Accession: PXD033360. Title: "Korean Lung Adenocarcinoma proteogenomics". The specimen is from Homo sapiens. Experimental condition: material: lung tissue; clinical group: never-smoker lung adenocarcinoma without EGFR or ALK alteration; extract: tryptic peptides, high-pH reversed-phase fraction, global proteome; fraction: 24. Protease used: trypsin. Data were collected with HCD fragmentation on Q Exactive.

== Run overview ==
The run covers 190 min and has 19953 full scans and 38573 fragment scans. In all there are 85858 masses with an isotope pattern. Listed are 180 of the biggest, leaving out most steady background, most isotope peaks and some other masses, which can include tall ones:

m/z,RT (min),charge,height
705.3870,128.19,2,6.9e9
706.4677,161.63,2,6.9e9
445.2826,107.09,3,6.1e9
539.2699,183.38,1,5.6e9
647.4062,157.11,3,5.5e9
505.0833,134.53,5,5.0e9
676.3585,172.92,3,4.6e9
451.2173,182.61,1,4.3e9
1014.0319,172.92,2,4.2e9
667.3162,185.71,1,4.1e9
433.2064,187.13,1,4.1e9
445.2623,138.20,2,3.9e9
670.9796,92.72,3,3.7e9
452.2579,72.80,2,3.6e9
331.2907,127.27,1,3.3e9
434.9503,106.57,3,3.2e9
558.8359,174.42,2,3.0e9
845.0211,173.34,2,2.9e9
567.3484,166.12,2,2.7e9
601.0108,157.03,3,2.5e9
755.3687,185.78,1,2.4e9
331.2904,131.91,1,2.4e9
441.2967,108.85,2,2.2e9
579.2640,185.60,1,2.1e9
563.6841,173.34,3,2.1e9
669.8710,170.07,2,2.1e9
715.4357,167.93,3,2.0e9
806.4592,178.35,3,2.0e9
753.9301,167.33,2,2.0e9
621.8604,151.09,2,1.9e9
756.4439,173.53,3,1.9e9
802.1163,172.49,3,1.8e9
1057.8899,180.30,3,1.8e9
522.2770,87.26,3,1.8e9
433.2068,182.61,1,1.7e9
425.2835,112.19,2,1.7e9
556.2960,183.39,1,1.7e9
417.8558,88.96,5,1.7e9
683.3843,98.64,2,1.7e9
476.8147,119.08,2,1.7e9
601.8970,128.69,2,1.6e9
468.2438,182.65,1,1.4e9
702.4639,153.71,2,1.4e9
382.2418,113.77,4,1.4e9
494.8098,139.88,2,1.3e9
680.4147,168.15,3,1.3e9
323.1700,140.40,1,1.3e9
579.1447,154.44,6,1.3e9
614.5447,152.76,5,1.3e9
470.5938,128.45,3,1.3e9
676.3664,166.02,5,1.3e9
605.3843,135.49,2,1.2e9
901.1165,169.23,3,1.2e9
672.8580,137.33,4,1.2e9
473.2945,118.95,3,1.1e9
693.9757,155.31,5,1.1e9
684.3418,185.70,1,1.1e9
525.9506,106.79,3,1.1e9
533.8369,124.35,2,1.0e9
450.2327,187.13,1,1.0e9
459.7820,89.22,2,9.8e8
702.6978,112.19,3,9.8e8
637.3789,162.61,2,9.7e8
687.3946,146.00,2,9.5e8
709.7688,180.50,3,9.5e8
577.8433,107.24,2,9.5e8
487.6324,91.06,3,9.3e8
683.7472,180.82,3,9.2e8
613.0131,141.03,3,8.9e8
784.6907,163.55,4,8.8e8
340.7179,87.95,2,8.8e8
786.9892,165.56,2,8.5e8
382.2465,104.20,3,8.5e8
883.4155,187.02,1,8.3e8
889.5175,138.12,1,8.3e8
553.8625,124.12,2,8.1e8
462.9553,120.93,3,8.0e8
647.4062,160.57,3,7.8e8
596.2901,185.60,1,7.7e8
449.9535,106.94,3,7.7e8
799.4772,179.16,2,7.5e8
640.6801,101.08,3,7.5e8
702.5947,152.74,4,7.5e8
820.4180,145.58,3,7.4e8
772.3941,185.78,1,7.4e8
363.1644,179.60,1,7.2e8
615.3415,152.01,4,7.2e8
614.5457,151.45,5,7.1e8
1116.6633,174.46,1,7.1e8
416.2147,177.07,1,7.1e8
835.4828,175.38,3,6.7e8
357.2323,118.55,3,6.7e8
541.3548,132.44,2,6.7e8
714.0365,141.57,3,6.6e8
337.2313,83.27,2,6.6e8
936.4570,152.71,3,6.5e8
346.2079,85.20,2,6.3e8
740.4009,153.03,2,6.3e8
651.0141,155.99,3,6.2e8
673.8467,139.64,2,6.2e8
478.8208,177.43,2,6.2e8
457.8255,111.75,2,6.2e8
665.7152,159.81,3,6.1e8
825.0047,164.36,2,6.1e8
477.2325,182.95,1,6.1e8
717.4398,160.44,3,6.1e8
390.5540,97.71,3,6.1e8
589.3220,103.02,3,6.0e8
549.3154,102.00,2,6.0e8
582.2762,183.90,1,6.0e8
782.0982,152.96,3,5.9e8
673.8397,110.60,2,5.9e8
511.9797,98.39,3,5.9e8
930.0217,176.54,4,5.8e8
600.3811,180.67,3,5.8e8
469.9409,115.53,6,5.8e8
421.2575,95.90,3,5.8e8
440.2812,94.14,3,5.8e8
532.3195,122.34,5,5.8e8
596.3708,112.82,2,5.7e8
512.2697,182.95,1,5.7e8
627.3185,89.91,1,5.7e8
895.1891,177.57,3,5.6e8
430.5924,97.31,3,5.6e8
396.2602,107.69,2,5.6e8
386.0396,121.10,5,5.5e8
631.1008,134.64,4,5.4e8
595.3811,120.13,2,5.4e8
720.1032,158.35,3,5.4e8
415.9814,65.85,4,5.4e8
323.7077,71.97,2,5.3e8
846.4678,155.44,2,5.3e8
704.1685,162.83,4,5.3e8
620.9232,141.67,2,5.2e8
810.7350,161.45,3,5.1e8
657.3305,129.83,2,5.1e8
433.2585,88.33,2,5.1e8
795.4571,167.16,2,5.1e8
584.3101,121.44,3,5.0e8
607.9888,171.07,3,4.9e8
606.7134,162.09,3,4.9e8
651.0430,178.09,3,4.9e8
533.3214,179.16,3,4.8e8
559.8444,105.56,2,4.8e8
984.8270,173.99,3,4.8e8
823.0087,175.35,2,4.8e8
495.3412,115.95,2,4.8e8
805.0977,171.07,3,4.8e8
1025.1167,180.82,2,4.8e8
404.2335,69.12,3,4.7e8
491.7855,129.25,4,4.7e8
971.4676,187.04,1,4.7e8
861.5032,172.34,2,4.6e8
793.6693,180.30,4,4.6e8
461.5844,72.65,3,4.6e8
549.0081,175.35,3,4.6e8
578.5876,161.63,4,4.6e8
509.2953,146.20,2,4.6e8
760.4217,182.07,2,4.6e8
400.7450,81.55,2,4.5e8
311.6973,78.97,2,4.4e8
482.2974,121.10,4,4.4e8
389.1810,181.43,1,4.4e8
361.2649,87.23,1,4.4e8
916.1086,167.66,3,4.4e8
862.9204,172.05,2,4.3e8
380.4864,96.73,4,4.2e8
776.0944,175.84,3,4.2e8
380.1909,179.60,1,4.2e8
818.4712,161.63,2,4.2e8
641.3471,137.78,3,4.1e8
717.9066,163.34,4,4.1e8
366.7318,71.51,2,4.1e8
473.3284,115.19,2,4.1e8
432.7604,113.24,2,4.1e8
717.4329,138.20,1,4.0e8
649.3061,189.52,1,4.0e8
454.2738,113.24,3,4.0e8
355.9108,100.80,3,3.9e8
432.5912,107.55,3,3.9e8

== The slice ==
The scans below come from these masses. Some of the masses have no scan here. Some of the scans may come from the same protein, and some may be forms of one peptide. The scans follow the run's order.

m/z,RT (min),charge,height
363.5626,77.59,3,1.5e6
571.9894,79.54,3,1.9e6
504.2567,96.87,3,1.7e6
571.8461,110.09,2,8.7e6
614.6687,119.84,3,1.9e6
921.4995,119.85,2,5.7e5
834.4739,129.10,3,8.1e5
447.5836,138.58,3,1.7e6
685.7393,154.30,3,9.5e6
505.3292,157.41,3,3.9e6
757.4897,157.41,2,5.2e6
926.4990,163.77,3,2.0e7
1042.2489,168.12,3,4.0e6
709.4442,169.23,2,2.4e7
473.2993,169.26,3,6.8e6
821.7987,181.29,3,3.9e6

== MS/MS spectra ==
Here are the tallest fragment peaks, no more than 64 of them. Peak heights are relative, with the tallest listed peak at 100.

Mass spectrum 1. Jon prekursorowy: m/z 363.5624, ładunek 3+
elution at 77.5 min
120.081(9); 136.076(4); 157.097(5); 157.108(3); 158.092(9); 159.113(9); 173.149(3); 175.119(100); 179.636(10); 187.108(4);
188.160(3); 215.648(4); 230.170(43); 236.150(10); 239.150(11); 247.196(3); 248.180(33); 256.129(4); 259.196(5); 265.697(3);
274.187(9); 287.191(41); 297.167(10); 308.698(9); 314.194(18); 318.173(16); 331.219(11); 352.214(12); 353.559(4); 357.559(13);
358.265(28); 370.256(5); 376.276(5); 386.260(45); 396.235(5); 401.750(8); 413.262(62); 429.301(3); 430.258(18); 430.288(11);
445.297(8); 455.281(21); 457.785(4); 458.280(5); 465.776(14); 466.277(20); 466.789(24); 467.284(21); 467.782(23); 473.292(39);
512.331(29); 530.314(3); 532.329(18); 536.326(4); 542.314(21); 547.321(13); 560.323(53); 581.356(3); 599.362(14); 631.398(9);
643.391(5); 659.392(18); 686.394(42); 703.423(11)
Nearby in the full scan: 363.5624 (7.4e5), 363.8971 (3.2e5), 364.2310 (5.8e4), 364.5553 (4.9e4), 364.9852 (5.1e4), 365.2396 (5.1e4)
Shortlist: {"[+229.1629]-GVSSVVRR": "99%"}
Peaks accounted for: 157.108 y1-H2O; 158.092 y1-NH3; 159.113 int. VS-CO; 175.119 y1; 187.108 int. VS; 215.648 y3(2+); 230.170 intact tag; 259.196 a1; 287.191 b1; 308.698 y5(2+); 314.194 y2-NH3; 331.219 y2; 352.214 y6(2+); 357.559 precursor-H2O(3+); 358.265 a2; 386.260 b2; 401.750 y7(2+); 413.262 y3-NH3; 430.288 y3; 445.297 a3; 455.281 b3-H2O; 457.785 b7(2+); 473.292 b3; 512.331 y4-NH3; 532.329 a4; 542.314 b4-H2O; 560.323 b4; 599.362 y5-NH3; 631.398 a5; 659.392 b5; 686.394 y6-NH3; 703.423 y6

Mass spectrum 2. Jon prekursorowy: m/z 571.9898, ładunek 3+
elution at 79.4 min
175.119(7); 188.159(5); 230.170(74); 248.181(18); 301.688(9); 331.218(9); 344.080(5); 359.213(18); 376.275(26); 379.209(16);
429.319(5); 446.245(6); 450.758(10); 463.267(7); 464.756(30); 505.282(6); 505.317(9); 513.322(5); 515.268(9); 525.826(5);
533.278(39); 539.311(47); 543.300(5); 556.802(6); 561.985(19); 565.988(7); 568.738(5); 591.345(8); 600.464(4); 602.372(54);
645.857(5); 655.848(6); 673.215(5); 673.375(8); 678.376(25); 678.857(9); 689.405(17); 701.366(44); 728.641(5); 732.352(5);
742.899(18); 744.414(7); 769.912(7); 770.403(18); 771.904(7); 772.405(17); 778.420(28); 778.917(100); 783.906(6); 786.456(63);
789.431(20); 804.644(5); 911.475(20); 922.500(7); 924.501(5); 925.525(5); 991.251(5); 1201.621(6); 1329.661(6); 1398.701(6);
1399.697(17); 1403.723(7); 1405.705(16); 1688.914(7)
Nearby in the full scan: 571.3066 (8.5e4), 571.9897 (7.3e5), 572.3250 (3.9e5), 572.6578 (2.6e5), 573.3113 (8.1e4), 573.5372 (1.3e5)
Shortlist: {"[+229.1629]-ESSPAARPSPEK[+229.1629]": "99%"}
Peaks accounted for: 230.170 intact tag; 301.688 y3(2+); 331.218 a1; 359.213 b1; 376.275 y1; 446.245 b2; 463.267 y6-NH3(2+); 464.756 b7(2+); 505.282 a3; 505.317 y2; 515.268 b3-H2O; 533.278 b3; 556.802 b9(2+); 565.988 precursor-H2O(3+); 591.345 y9(2+); 602.372 y3; 673.375 a5; 678.376 y11(2+); 689.405 y4; 701.366 b5; 744.414 a6; 772.405 b6; 786.456 y5; 911.475 b7-NH3; 925.525 y6-NH3

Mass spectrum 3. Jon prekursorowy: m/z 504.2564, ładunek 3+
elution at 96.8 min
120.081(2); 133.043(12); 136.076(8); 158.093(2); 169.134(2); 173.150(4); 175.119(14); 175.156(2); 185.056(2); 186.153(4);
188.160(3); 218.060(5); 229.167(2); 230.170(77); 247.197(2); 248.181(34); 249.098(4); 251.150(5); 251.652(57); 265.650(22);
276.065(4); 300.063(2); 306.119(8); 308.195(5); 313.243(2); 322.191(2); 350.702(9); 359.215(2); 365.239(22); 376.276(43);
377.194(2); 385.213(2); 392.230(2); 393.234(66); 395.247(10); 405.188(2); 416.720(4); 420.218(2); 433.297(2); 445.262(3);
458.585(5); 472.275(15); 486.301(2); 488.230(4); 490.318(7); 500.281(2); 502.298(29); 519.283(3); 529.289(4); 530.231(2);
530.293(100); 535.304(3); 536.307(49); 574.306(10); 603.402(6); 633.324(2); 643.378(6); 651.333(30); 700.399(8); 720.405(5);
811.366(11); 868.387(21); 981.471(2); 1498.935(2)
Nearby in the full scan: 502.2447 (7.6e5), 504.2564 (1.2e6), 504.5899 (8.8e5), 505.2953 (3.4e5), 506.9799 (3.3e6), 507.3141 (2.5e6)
Shortlist: {"[+229.1629]-YHLGC[+57.0215]N[+0.9840]C[+57.0215]K[+229.1629]": "99%"}
Peaks accounted for: 133.043 imm. C(cam); 136.076 imm. Y; 218.060 int. GC[+57.0215]; 230.170 intact tag; 251.150 int. HL; 265.650 b2(2+); 276.065 int. C[+57.0215]N[+0.9840]; 322.191 b3(2+); 350.702 b4(2+); 365.239 a1; 376.276 y1; 393.234 b1; 488.230 b6(2+); 502.298 a2; 519.283 y2-NH3; 530.293 b2; 536.307 y2; 633.324 y3-H2O; 643.378 b3; 651.333 y3; 700.399 b4; 811.366 y4; 868.387 y5; 981.471 y6

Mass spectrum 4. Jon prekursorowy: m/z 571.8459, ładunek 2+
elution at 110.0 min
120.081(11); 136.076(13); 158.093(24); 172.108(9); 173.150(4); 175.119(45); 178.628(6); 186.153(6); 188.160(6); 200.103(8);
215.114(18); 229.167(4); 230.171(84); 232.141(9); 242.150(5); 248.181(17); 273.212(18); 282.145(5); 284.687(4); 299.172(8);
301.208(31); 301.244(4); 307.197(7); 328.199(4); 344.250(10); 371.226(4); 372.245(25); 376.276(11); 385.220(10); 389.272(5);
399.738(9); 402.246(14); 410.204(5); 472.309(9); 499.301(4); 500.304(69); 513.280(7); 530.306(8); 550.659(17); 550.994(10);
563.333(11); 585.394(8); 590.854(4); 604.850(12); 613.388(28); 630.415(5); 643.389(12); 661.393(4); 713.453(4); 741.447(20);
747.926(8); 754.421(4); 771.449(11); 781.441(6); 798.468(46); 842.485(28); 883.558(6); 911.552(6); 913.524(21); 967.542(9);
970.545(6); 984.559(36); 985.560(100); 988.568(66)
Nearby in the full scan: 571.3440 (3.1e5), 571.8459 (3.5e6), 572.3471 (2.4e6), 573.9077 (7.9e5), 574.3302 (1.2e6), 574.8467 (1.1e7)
Shortlist: {"[+229.1629]-AAQLQGLGR": "99%"}
Peaks accounted for: 158.093 y1-NH3; 172.108 int. AQ-CO; 175.119 y1; 200.103 int. AQ; 215.114 y2-NH3; 230.171 intact tag; 232.141 y2; 242.150 int. QL; 273.212 a1; 299.172 int. LQG; 301.208 b1; 328.199 y3-NH3; 344.250 a2; 372.245 b2; 385.220 y4-NH3; 402.246 y4; 472.309 a3; 500.304 b3; 513.280 y5-NH3; 530.306 y5; 563.333 precursor-NH3(2+); 585.394 a4; 613.388 b4; 643.389 y6; 713.453 a5; 741.447 b5; 754.421 y7-NH3; 771.449 y7; 781.441 b6-NH3; 798.468 b6; 842.485 y8; 883.558 a7; 911.552 b7

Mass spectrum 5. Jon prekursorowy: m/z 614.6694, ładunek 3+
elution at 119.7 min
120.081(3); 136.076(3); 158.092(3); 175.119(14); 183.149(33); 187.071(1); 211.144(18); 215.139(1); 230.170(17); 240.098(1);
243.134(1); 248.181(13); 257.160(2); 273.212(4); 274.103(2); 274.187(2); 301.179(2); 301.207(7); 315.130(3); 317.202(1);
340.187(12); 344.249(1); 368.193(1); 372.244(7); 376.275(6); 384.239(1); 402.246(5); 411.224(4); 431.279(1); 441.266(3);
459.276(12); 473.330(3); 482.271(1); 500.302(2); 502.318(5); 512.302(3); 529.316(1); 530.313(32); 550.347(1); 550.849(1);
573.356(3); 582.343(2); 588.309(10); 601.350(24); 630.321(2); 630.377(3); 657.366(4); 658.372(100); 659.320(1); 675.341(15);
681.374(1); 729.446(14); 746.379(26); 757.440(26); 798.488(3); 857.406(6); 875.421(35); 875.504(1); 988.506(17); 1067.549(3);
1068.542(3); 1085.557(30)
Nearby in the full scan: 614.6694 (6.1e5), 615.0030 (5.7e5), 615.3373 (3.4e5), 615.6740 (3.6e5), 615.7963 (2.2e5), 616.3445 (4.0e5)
Shortlist: {"[+229.1629]-AASAAGVPLEASGEQVR": "99%"}
Peaks accounted for: 158.092 y1-NH3; 175.119 y1; 183.149 int. PL-CO; 187.071 int. GE; 211.144 int. PL; 215.139 int. LE-CO; 230.170 intact tag; 243.134 int. LE; 257.160 y2-NH3; 273.212 a1; 274.103 int. SGE; 274.187 y2; 301.207 b1; 315.130 int. GEQ; 340.187 int. PLE; 344.249 a2; 372.244 b2; 402.246 y3; 411.224 int. PLEA; 431.279 a3; 441.266 b3-H2O; 459.276 b3; 502.318 a4; 512.302 b4-H2O; 530.313 b4; 573.356 a5; 588.309 y5; 601.350 b5; 630.377 a6; 658.372 b6; 675.341 y6; 729.446 a7; 746.379 y7; 757.440 b7; 857.406 y8-H2O; 875.421 y8; 988.506 y9; 1067.549 y10-H2O; 1085.557 y10

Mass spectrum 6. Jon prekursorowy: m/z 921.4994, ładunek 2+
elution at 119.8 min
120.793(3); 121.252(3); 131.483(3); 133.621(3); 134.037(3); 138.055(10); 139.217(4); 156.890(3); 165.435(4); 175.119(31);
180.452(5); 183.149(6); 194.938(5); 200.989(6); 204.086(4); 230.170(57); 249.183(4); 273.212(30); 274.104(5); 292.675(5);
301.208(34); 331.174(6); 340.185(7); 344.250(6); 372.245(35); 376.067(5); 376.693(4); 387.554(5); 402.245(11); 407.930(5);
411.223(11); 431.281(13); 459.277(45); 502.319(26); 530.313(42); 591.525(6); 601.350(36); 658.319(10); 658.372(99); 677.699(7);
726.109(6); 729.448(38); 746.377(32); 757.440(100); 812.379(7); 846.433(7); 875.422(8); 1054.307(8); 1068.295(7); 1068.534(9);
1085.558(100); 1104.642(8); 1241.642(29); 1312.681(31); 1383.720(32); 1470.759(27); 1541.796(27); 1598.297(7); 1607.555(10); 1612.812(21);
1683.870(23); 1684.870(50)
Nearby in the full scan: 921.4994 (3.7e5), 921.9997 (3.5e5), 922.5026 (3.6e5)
The same neutral mass as scan 5, in a different charge state and at about the same time. Recurring here: that scan's b5, b6, b7, y1, y3, y7, y8 and y10.
Shortlist: {"[+229.1629]-AASAAGVPLEASGEQVR": "99%"}
Peaks accounted for: 175.119 y1; 230.170 intact tag; 273.212 a1; 274.104 int. SGE; 301.208 b1; 340.185 int. PLE; 344.250 a2; 372.245 b2; 402.245 y3; 411.223 int. PLEA; 431.281 a3; 459.277 b3; 502.319 a4; 530.313 b4; 601.350 b5; 658.319 y6-NH3; 658.372 b6; 729.448 a7; 746.377 y7; 757.440 b7; 875.422 y8; 1068.534 y10-NH3; 1085.558 y10; 1241.642 y12; 1312.681 y13; 1383.720 y14; 1470.759 y15; 1541.796 y16

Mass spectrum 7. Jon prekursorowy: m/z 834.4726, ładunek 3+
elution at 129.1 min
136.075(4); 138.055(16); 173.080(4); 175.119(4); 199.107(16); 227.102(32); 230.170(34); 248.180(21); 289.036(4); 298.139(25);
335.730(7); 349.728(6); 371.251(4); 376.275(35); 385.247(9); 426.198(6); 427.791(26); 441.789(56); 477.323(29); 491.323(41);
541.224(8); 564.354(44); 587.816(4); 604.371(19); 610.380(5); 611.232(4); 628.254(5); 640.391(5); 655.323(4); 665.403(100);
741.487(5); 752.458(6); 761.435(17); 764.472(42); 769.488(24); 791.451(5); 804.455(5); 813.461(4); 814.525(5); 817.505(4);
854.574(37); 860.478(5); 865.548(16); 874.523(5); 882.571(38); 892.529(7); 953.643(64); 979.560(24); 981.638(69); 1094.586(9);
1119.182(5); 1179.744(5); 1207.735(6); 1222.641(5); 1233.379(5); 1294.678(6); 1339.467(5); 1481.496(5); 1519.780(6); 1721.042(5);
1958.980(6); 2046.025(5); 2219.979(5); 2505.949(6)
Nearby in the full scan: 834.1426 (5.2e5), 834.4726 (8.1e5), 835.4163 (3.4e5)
Shortlist: {"[+229.1629]-RLGAAALVPEAQDSQVTSTK[+229.1629] isolated at M+1": "99%"}
Peaks accounted for: 199.107 int. PE-CO; 227.102 int. PE; 230.170 intact tag; 298.139 int. PEA; 349.728 b5(2+); 376.275 y1; 385.247 b6(2+); 426.198 int. PEAQ; 441.789 b7(2+); 477.323 y2; 491.323 b8(2+); 541.224 int. PEAQD; 564.354 y3; 604.371 b10(2+); 610.380 b4-NH3; 628.254 int. PEAQDS; 665.403 y4; 741.487 a6; 752.458 b6-NH3; 761.435 b13(2+); 764.472 y5; 769.488 b6; 854.574 a7; 865.548 b7-NH3; 874.523 y6-H2O; 882.571 b7; 892.529 y6; 953.643 a8; 979.560 y7; 981.638 b8; 1094.586 y8; 1179.744 a10; 1207.735 b10; 1222.641 y9; 1519.780 y12

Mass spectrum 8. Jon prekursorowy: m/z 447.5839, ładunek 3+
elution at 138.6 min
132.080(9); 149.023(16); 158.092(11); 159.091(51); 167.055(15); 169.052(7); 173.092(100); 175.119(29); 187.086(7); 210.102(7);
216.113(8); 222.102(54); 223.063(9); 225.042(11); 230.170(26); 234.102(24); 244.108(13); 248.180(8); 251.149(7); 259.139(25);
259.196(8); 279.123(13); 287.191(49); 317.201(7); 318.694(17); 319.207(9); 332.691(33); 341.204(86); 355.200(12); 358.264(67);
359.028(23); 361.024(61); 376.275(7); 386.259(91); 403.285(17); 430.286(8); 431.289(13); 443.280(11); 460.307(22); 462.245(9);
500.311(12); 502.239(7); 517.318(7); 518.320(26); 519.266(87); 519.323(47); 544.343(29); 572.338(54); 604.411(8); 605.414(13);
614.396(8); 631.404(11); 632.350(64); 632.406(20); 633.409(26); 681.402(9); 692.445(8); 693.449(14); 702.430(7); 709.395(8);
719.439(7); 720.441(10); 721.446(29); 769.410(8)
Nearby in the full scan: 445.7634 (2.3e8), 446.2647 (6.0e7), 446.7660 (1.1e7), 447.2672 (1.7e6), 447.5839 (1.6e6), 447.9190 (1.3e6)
Shortlist: {"[+229.1629]-GVWHLGWTR": "99%"}
Peaks accounted for: 158.092 y1-NH3; 159.091 imm. W; 175.119 y1; 216.113 int. GW-CO; 230.170 intact tag; 244.108 int. GW; 251.149 int. HL; 259.139 y2-NH3; 259.196 a1; 287.191 b1; 355.200 b4(2+); 358.264 a2; 386.259 b2; 462.245 y3; 502.239 y4-NH3; 519.266 y4; 544.343 a3; 572.338 b3; 632.350 y5; 681.402 a4; 709.395 b4; 769.410 y6

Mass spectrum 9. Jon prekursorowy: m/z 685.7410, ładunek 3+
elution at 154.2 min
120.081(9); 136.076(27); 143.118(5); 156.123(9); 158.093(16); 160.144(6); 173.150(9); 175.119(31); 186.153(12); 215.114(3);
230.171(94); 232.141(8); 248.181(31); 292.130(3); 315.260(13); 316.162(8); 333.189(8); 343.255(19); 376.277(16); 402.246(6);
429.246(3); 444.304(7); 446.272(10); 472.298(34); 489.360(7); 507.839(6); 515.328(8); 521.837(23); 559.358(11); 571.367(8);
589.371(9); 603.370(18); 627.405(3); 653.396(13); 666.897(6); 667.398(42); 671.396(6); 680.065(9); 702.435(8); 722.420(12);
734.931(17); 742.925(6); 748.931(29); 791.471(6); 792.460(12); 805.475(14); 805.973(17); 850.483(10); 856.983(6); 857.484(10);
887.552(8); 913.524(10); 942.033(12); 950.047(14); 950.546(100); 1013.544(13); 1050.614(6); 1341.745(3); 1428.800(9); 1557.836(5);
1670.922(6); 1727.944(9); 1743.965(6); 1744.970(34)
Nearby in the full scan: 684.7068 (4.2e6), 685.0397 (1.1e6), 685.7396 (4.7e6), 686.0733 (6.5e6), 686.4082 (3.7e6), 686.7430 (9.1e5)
Shortlist: {"[+229.1629]-LEVNK[+229.1629]YQYLLTGR": "99%"}
Peaks accounted for: 136.076 imm. Y; 158.093 y1-NH3; 175.119 y1; 215.114 y2-NH3; 230.171 intact tag; 232.141 y2; 292.130 int. YQ; 315.260 a1; 316.162 y3-NH3; 333.189 y3; 343.255 b1; 429.246 y4-NH3; 444.304 a2; 446.272 y4; 472.298 b2; 521.837 b5(2+); 559.358 y5; 571.367 b3; 603.370 b6(2+); 667.398 b7(2+); 680.065 precursor-NH3(3+); 722.420 y6; 742.925 y10(2+); 748.931 b8(2+); 792.460 y11(2+); 805.475 b9(2+); 805.973 b9(2+) 13C; 850.483 y7; 856.983 y12(2+); 857.484 y12(2+) 13C; 1013.544 y8

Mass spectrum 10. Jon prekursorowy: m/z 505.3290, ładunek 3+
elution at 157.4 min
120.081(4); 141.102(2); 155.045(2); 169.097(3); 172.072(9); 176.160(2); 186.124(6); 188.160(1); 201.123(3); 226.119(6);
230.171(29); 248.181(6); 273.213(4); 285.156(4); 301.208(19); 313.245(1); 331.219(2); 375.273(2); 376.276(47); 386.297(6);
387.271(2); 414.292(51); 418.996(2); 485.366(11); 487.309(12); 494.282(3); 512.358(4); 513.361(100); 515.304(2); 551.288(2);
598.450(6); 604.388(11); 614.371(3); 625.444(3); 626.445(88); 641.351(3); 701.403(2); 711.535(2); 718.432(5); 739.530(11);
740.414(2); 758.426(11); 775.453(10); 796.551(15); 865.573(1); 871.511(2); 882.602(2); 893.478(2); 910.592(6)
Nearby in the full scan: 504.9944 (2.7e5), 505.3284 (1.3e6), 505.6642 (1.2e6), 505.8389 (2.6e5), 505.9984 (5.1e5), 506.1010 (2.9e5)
Shortlist: {"[+229.1629]-ALVLIGNVEK[+229.1629]": "99%"}
Peaks accounted for: 172.072 int. GN; 230.171 intact tag; 273.213 a1; 285.156 int. IGN; 301.208 b1; 376.276 y1; 386.297 a2; 414.292 b2; 485.366 a3; 487.309 y2-H2O; 513.361 b3; 598.450 a4; 604.388 y3; 626.445 b4; 701.403 y4-NH3; 711.535 a5; 718.432 y4; 739.530 b5; 758.426 y5-NH3; 775.453 y5; 796.551 b6; 871.511 y6-NH3; 882.602 a7; 910.592 b7

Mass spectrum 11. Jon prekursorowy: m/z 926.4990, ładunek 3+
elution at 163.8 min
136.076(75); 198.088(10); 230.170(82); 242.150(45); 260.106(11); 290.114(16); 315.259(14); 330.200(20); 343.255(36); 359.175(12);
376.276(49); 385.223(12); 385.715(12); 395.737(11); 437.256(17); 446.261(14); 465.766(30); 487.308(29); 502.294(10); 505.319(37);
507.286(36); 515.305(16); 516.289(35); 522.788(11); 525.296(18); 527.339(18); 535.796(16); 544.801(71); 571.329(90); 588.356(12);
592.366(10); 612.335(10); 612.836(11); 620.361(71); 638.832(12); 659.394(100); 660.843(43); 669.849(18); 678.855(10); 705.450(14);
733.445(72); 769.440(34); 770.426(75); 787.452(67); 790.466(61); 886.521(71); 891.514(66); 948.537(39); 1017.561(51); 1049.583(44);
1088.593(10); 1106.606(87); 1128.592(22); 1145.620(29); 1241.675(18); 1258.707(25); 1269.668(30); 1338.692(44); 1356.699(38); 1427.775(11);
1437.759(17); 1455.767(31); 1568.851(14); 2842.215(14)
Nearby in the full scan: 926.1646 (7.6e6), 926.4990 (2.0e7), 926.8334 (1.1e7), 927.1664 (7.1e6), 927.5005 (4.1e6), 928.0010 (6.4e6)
Shortlist: {"[+229.1629]-IYNLGTGTGYSVLQM[+15.9949]VQAMEK[+229.1629]": "70%", "[+229.1629]-IYNLGTGTGYSVLQMVQAM[+15.9949]EK[+229.1629]": "20%"}
Positional isomers that this scan does not fully resolve.
Peaks accounted for (best match): 136.076 imm. Y; 230.170 intact tag; 242.150 int. LQ; 315.259 a1; 343.255 b1; 376.276 y1; 487.308 y2-H2O; 505.319 y2; 592.366 a3; 620.361 b3; 705.450 a4; 733.445 b4; 790.466 b5; 891.514 b6; 948.537 b7; 1017.561 y7-CH4SO; 1049.583 b8; 1088.593 b9-H2O; 1106.606 b9; 1145.620 y8-CH4SO; 1241.675 a10; 1258.707 y9-CH4SO; 1269.668 b10; 1338.692 b11-H2O; 1356.699 b11; 1427.775 a12; 1437.759 b12-H2O; 1455.767 b12; 1568.851 b13

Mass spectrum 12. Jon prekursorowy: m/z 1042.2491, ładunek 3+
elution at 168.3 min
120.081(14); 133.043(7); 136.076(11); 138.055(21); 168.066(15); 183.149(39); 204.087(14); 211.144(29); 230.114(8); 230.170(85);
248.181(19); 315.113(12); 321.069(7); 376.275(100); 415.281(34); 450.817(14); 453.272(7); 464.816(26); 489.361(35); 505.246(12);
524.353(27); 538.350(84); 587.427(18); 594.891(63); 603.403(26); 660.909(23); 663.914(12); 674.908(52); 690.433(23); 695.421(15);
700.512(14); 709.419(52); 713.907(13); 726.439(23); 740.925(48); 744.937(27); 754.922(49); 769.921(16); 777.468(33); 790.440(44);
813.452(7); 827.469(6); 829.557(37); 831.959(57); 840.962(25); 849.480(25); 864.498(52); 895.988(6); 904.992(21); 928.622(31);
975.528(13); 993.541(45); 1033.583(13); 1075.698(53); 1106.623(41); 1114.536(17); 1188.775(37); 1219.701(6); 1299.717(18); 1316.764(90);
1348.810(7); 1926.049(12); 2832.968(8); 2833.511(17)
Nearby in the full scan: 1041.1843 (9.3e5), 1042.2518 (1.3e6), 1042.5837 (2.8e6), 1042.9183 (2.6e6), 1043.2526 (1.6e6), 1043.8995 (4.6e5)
Shortlist: {"[+229.1629]-K[+229.1629]LEVFLC[+57.0215]C[+57.0215]ATQPIIESSSNIK[+229.1629]": "99%"}
Peaks accounted for: 120.081 imm. F; 133.043 imm. C(cam); 183.149 int. PI-CO; 211.144 int. PI; 230.114 int. TQ; 230.170 intact tag; 321.069 int. C[+57.0215]C[+57.0215]; 376.275 y1; 415.281 b3(2+); 453.272 int. PIIE; 464.816 b4(2+); 489.361 y2; 538.350 b5(2+); 587.427 b1; 594.891 b6(2+); 603.403 y3; 674.908 b7(2+); 690.433 y4; 700.512 b2; 713.907 y11-H2O(2+); 754.922 b8(2+); 777.468 y5; 790.440 b9(2+); 829.557 b3; 831.959 b10-H2O(2+); 840.962 b10(2+); 864.498 y6; 895.988 b11-H2O(2+); 904.992 b11(2+); 928.622 b4; 975.528 y7-H2O; 993.541 y7; 1075.698 b5; 1106.623 y8; 1188.775 b6; 1219.701 y9; 1316.764 y10; 1348.810 b7

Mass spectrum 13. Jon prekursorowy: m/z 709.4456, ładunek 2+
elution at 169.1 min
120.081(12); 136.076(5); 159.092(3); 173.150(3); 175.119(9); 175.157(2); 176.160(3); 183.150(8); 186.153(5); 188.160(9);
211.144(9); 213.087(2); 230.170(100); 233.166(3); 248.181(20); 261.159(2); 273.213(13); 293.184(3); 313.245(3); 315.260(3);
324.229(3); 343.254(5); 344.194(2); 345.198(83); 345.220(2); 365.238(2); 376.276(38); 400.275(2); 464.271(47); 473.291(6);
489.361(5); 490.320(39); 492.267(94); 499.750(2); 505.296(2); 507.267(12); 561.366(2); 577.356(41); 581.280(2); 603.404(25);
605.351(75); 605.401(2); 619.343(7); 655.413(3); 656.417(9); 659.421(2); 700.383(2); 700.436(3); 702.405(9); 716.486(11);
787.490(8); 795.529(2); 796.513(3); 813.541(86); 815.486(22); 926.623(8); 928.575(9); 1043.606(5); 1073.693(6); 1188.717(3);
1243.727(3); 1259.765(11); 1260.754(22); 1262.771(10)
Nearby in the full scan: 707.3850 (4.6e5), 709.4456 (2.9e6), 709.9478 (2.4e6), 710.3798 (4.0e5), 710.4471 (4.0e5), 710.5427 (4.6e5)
Shortlist: {"[+229.1629]-DFLPLLNK[+229.1629]": "99%"}
Peaks accounted for: 120.081 imm. F; 183.150 int. LP-CO; 211.144 int. LP; 230.170 intact tag; 233.166 int. FL-CO; 261.159 int. FL; 324.229 int. LPL; 345.198 b1; 376.276 y1; 464.271 a2; 473.291 y2-NH3; 490.320 y2; 492.267 b2; 577.356 a3; 603.404 y3; 605.351 b3; 700.436 precursor-H2O(2+); 702.405 b4; 716.486 y4; 787.490 a5; 796.513 y5-NH3; 813.541 y5; 815.486 b5; 926.623 y6; 928.575 b6; 1073.693 y7

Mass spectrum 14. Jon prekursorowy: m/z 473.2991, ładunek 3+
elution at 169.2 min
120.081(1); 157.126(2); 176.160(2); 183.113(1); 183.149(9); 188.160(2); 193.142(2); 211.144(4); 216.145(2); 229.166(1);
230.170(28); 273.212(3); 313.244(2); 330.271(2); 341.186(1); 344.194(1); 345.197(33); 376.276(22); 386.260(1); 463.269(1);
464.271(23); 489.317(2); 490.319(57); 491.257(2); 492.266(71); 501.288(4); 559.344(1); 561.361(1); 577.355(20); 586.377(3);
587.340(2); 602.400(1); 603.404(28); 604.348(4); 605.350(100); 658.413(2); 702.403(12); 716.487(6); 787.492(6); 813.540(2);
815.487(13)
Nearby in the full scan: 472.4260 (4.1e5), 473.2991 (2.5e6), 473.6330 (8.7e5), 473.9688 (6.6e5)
Same neutral mass as scan 13, at another charge and at about the same time. Recurring here: scan 13's b3, b4, b5, y1, y2, y3, y4 and y5.
Shortlist: {"[+229.1629]-DFLPLLNK[+229.1629]": "99%"}
Peaks accounted for: 120.081 imm. F; 183.149 int. LP-CO; 211.144 int. LP; 230.170 intact tag; 345.197 b1; 376.276 y1; 464.271 a2; 490.319 y2; 492.266 b2; 577.355 a3; 586.377 y3-NH3; 587.340 b3-H2O; 603.404 y3; 605.350 b3; 702.403 b4; 716.487 y4; 787.492 a5; 813.540 y5; 815.487 b5

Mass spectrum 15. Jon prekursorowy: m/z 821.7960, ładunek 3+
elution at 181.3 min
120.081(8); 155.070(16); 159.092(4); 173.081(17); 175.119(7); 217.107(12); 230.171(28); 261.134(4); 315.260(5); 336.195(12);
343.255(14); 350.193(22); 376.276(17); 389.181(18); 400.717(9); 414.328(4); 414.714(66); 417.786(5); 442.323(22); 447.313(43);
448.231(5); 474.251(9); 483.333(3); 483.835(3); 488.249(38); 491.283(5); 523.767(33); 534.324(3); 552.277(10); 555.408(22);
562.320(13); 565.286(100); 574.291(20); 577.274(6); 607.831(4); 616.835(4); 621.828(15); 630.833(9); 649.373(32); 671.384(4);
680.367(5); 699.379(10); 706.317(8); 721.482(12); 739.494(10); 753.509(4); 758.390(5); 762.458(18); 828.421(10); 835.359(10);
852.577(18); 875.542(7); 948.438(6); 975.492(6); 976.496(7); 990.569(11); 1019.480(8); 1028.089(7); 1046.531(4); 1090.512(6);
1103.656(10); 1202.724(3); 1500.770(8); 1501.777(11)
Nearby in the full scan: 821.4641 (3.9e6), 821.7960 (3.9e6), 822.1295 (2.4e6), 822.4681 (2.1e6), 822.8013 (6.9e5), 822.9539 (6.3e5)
Shortlist: {"[+229.1629]-FNAHEFATLVIDILSDAK[+229.1629] isolated at M+1": "99%"}
Peaks accounted for: 120.081 imm. F; 230.171 intact tag; 350.193 b4(2+); 376.276 y1; 414.714 b5(2+); 447.313 y2; 474.251 b2-NH3; 488.249 b6(2+); 491.283 b2; 523.767 b7(2+); 534.324 a3; 562.320 b3; 565.286 b8-H2O(2+); 574.291 b8(2+); 621.828 b9-H2O(2+); 630.833 b9(2+); 649.373 y4; 671.384 a4; 680.367 b10(2+); 699.379 b4; 762.458 y5; 828.421 b5; 875.542 y6; 975.492 b6; 976.496 b6 13C; 990.569 y7; 1046.531 b7; 1103.656 y8; 1202.724 y9

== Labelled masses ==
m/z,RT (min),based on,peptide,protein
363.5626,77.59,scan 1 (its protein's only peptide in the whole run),[+229.1629]-GVSSVVRR,PHKG2 (or a close relative) (rests on one peptide)
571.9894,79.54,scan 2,[+229.1629]-ESSPAARPSPEK[+229.1629],CEP170B
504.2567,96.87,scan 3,[+229.1629]-YHLGC[+57.0215]N[+0.9840]C[+57.0215]K[+229.1629],TIMP3
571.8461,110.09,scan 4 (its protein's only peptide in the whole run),[+229.1629]-AAQLQGLGR,ALDH3B1 (rests on one peptide)
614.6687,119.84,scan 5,[+229.1629]-AASAAGVPLEASGEQVR,CEP170B
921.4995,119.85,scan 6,[+229.1629]-AASAAGVPLEASGEQVR,CEP170B
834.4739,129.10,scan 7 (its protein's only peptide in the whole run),[+229.1629]-RLGAAALVPEAQDSQVTSTK[+229.1629] isolated at M+1,C19orf47 (rests on one peptide)
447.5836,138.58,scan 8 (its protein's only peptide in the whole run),[+229.1629]-GVWHLGWTR,IFIH1 (rests on one peptide)
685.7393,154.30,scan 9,[+229.1629]-LEVNK[+229.1629]YQYLLTGR,TIMP3
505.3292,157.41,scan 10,[+229.1629]-ALVLIGNVEK[+229.1629],ACSL5
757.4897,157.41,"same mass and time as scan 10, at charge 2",[+229.1629]-ALVLIGNVEK[+229.1629],ACSL5
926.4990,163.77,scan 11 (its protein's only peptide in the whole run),[+229.1629]-IYNLGTGTGYSVLQM[+15.9949]VQAMEK[+229.1629] (site uncertain),GALE (rests on one peptide)
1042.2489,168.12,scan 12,[+229.1629]-K[+229.1629]LEVFLC[+57.0215]C[+57.0215]ATQPIIESSSNIK[+229.1629],RP2
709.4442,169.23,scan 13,[+229.1629]-DFLPLLNK[+229.1629],RP2
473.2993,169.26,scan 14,[+229.1629]-DFLPLLNK[+229.1629],RP2
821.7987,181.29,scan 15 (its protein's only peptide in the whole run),[+229.1629]-FNAHEFATLVIDILSDAK[+229.1629] isolated at M+1,GIT2 (rests on one peptide)

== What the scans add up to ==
- Scans 2, 5 and 6: 2 peptides of Centrosomal protein of 170 kDa protein B (CEP170B, Q9Y4F5). These scans cover residues 369-385 and 510-521 of its 1589 residues.
- Scans 3 and 9: 2 peptides of Metalloproteinase inhibitor 3 (TIMP3, P35625). These scans cover residues 95-107 and 139-146 of its 211 residues.
- Scans 12, 13 and 14: 2 peptides of Protein XRP2 (RP2, O75695). These scans cover residues 124-144 and 287-294 of its 350 residues.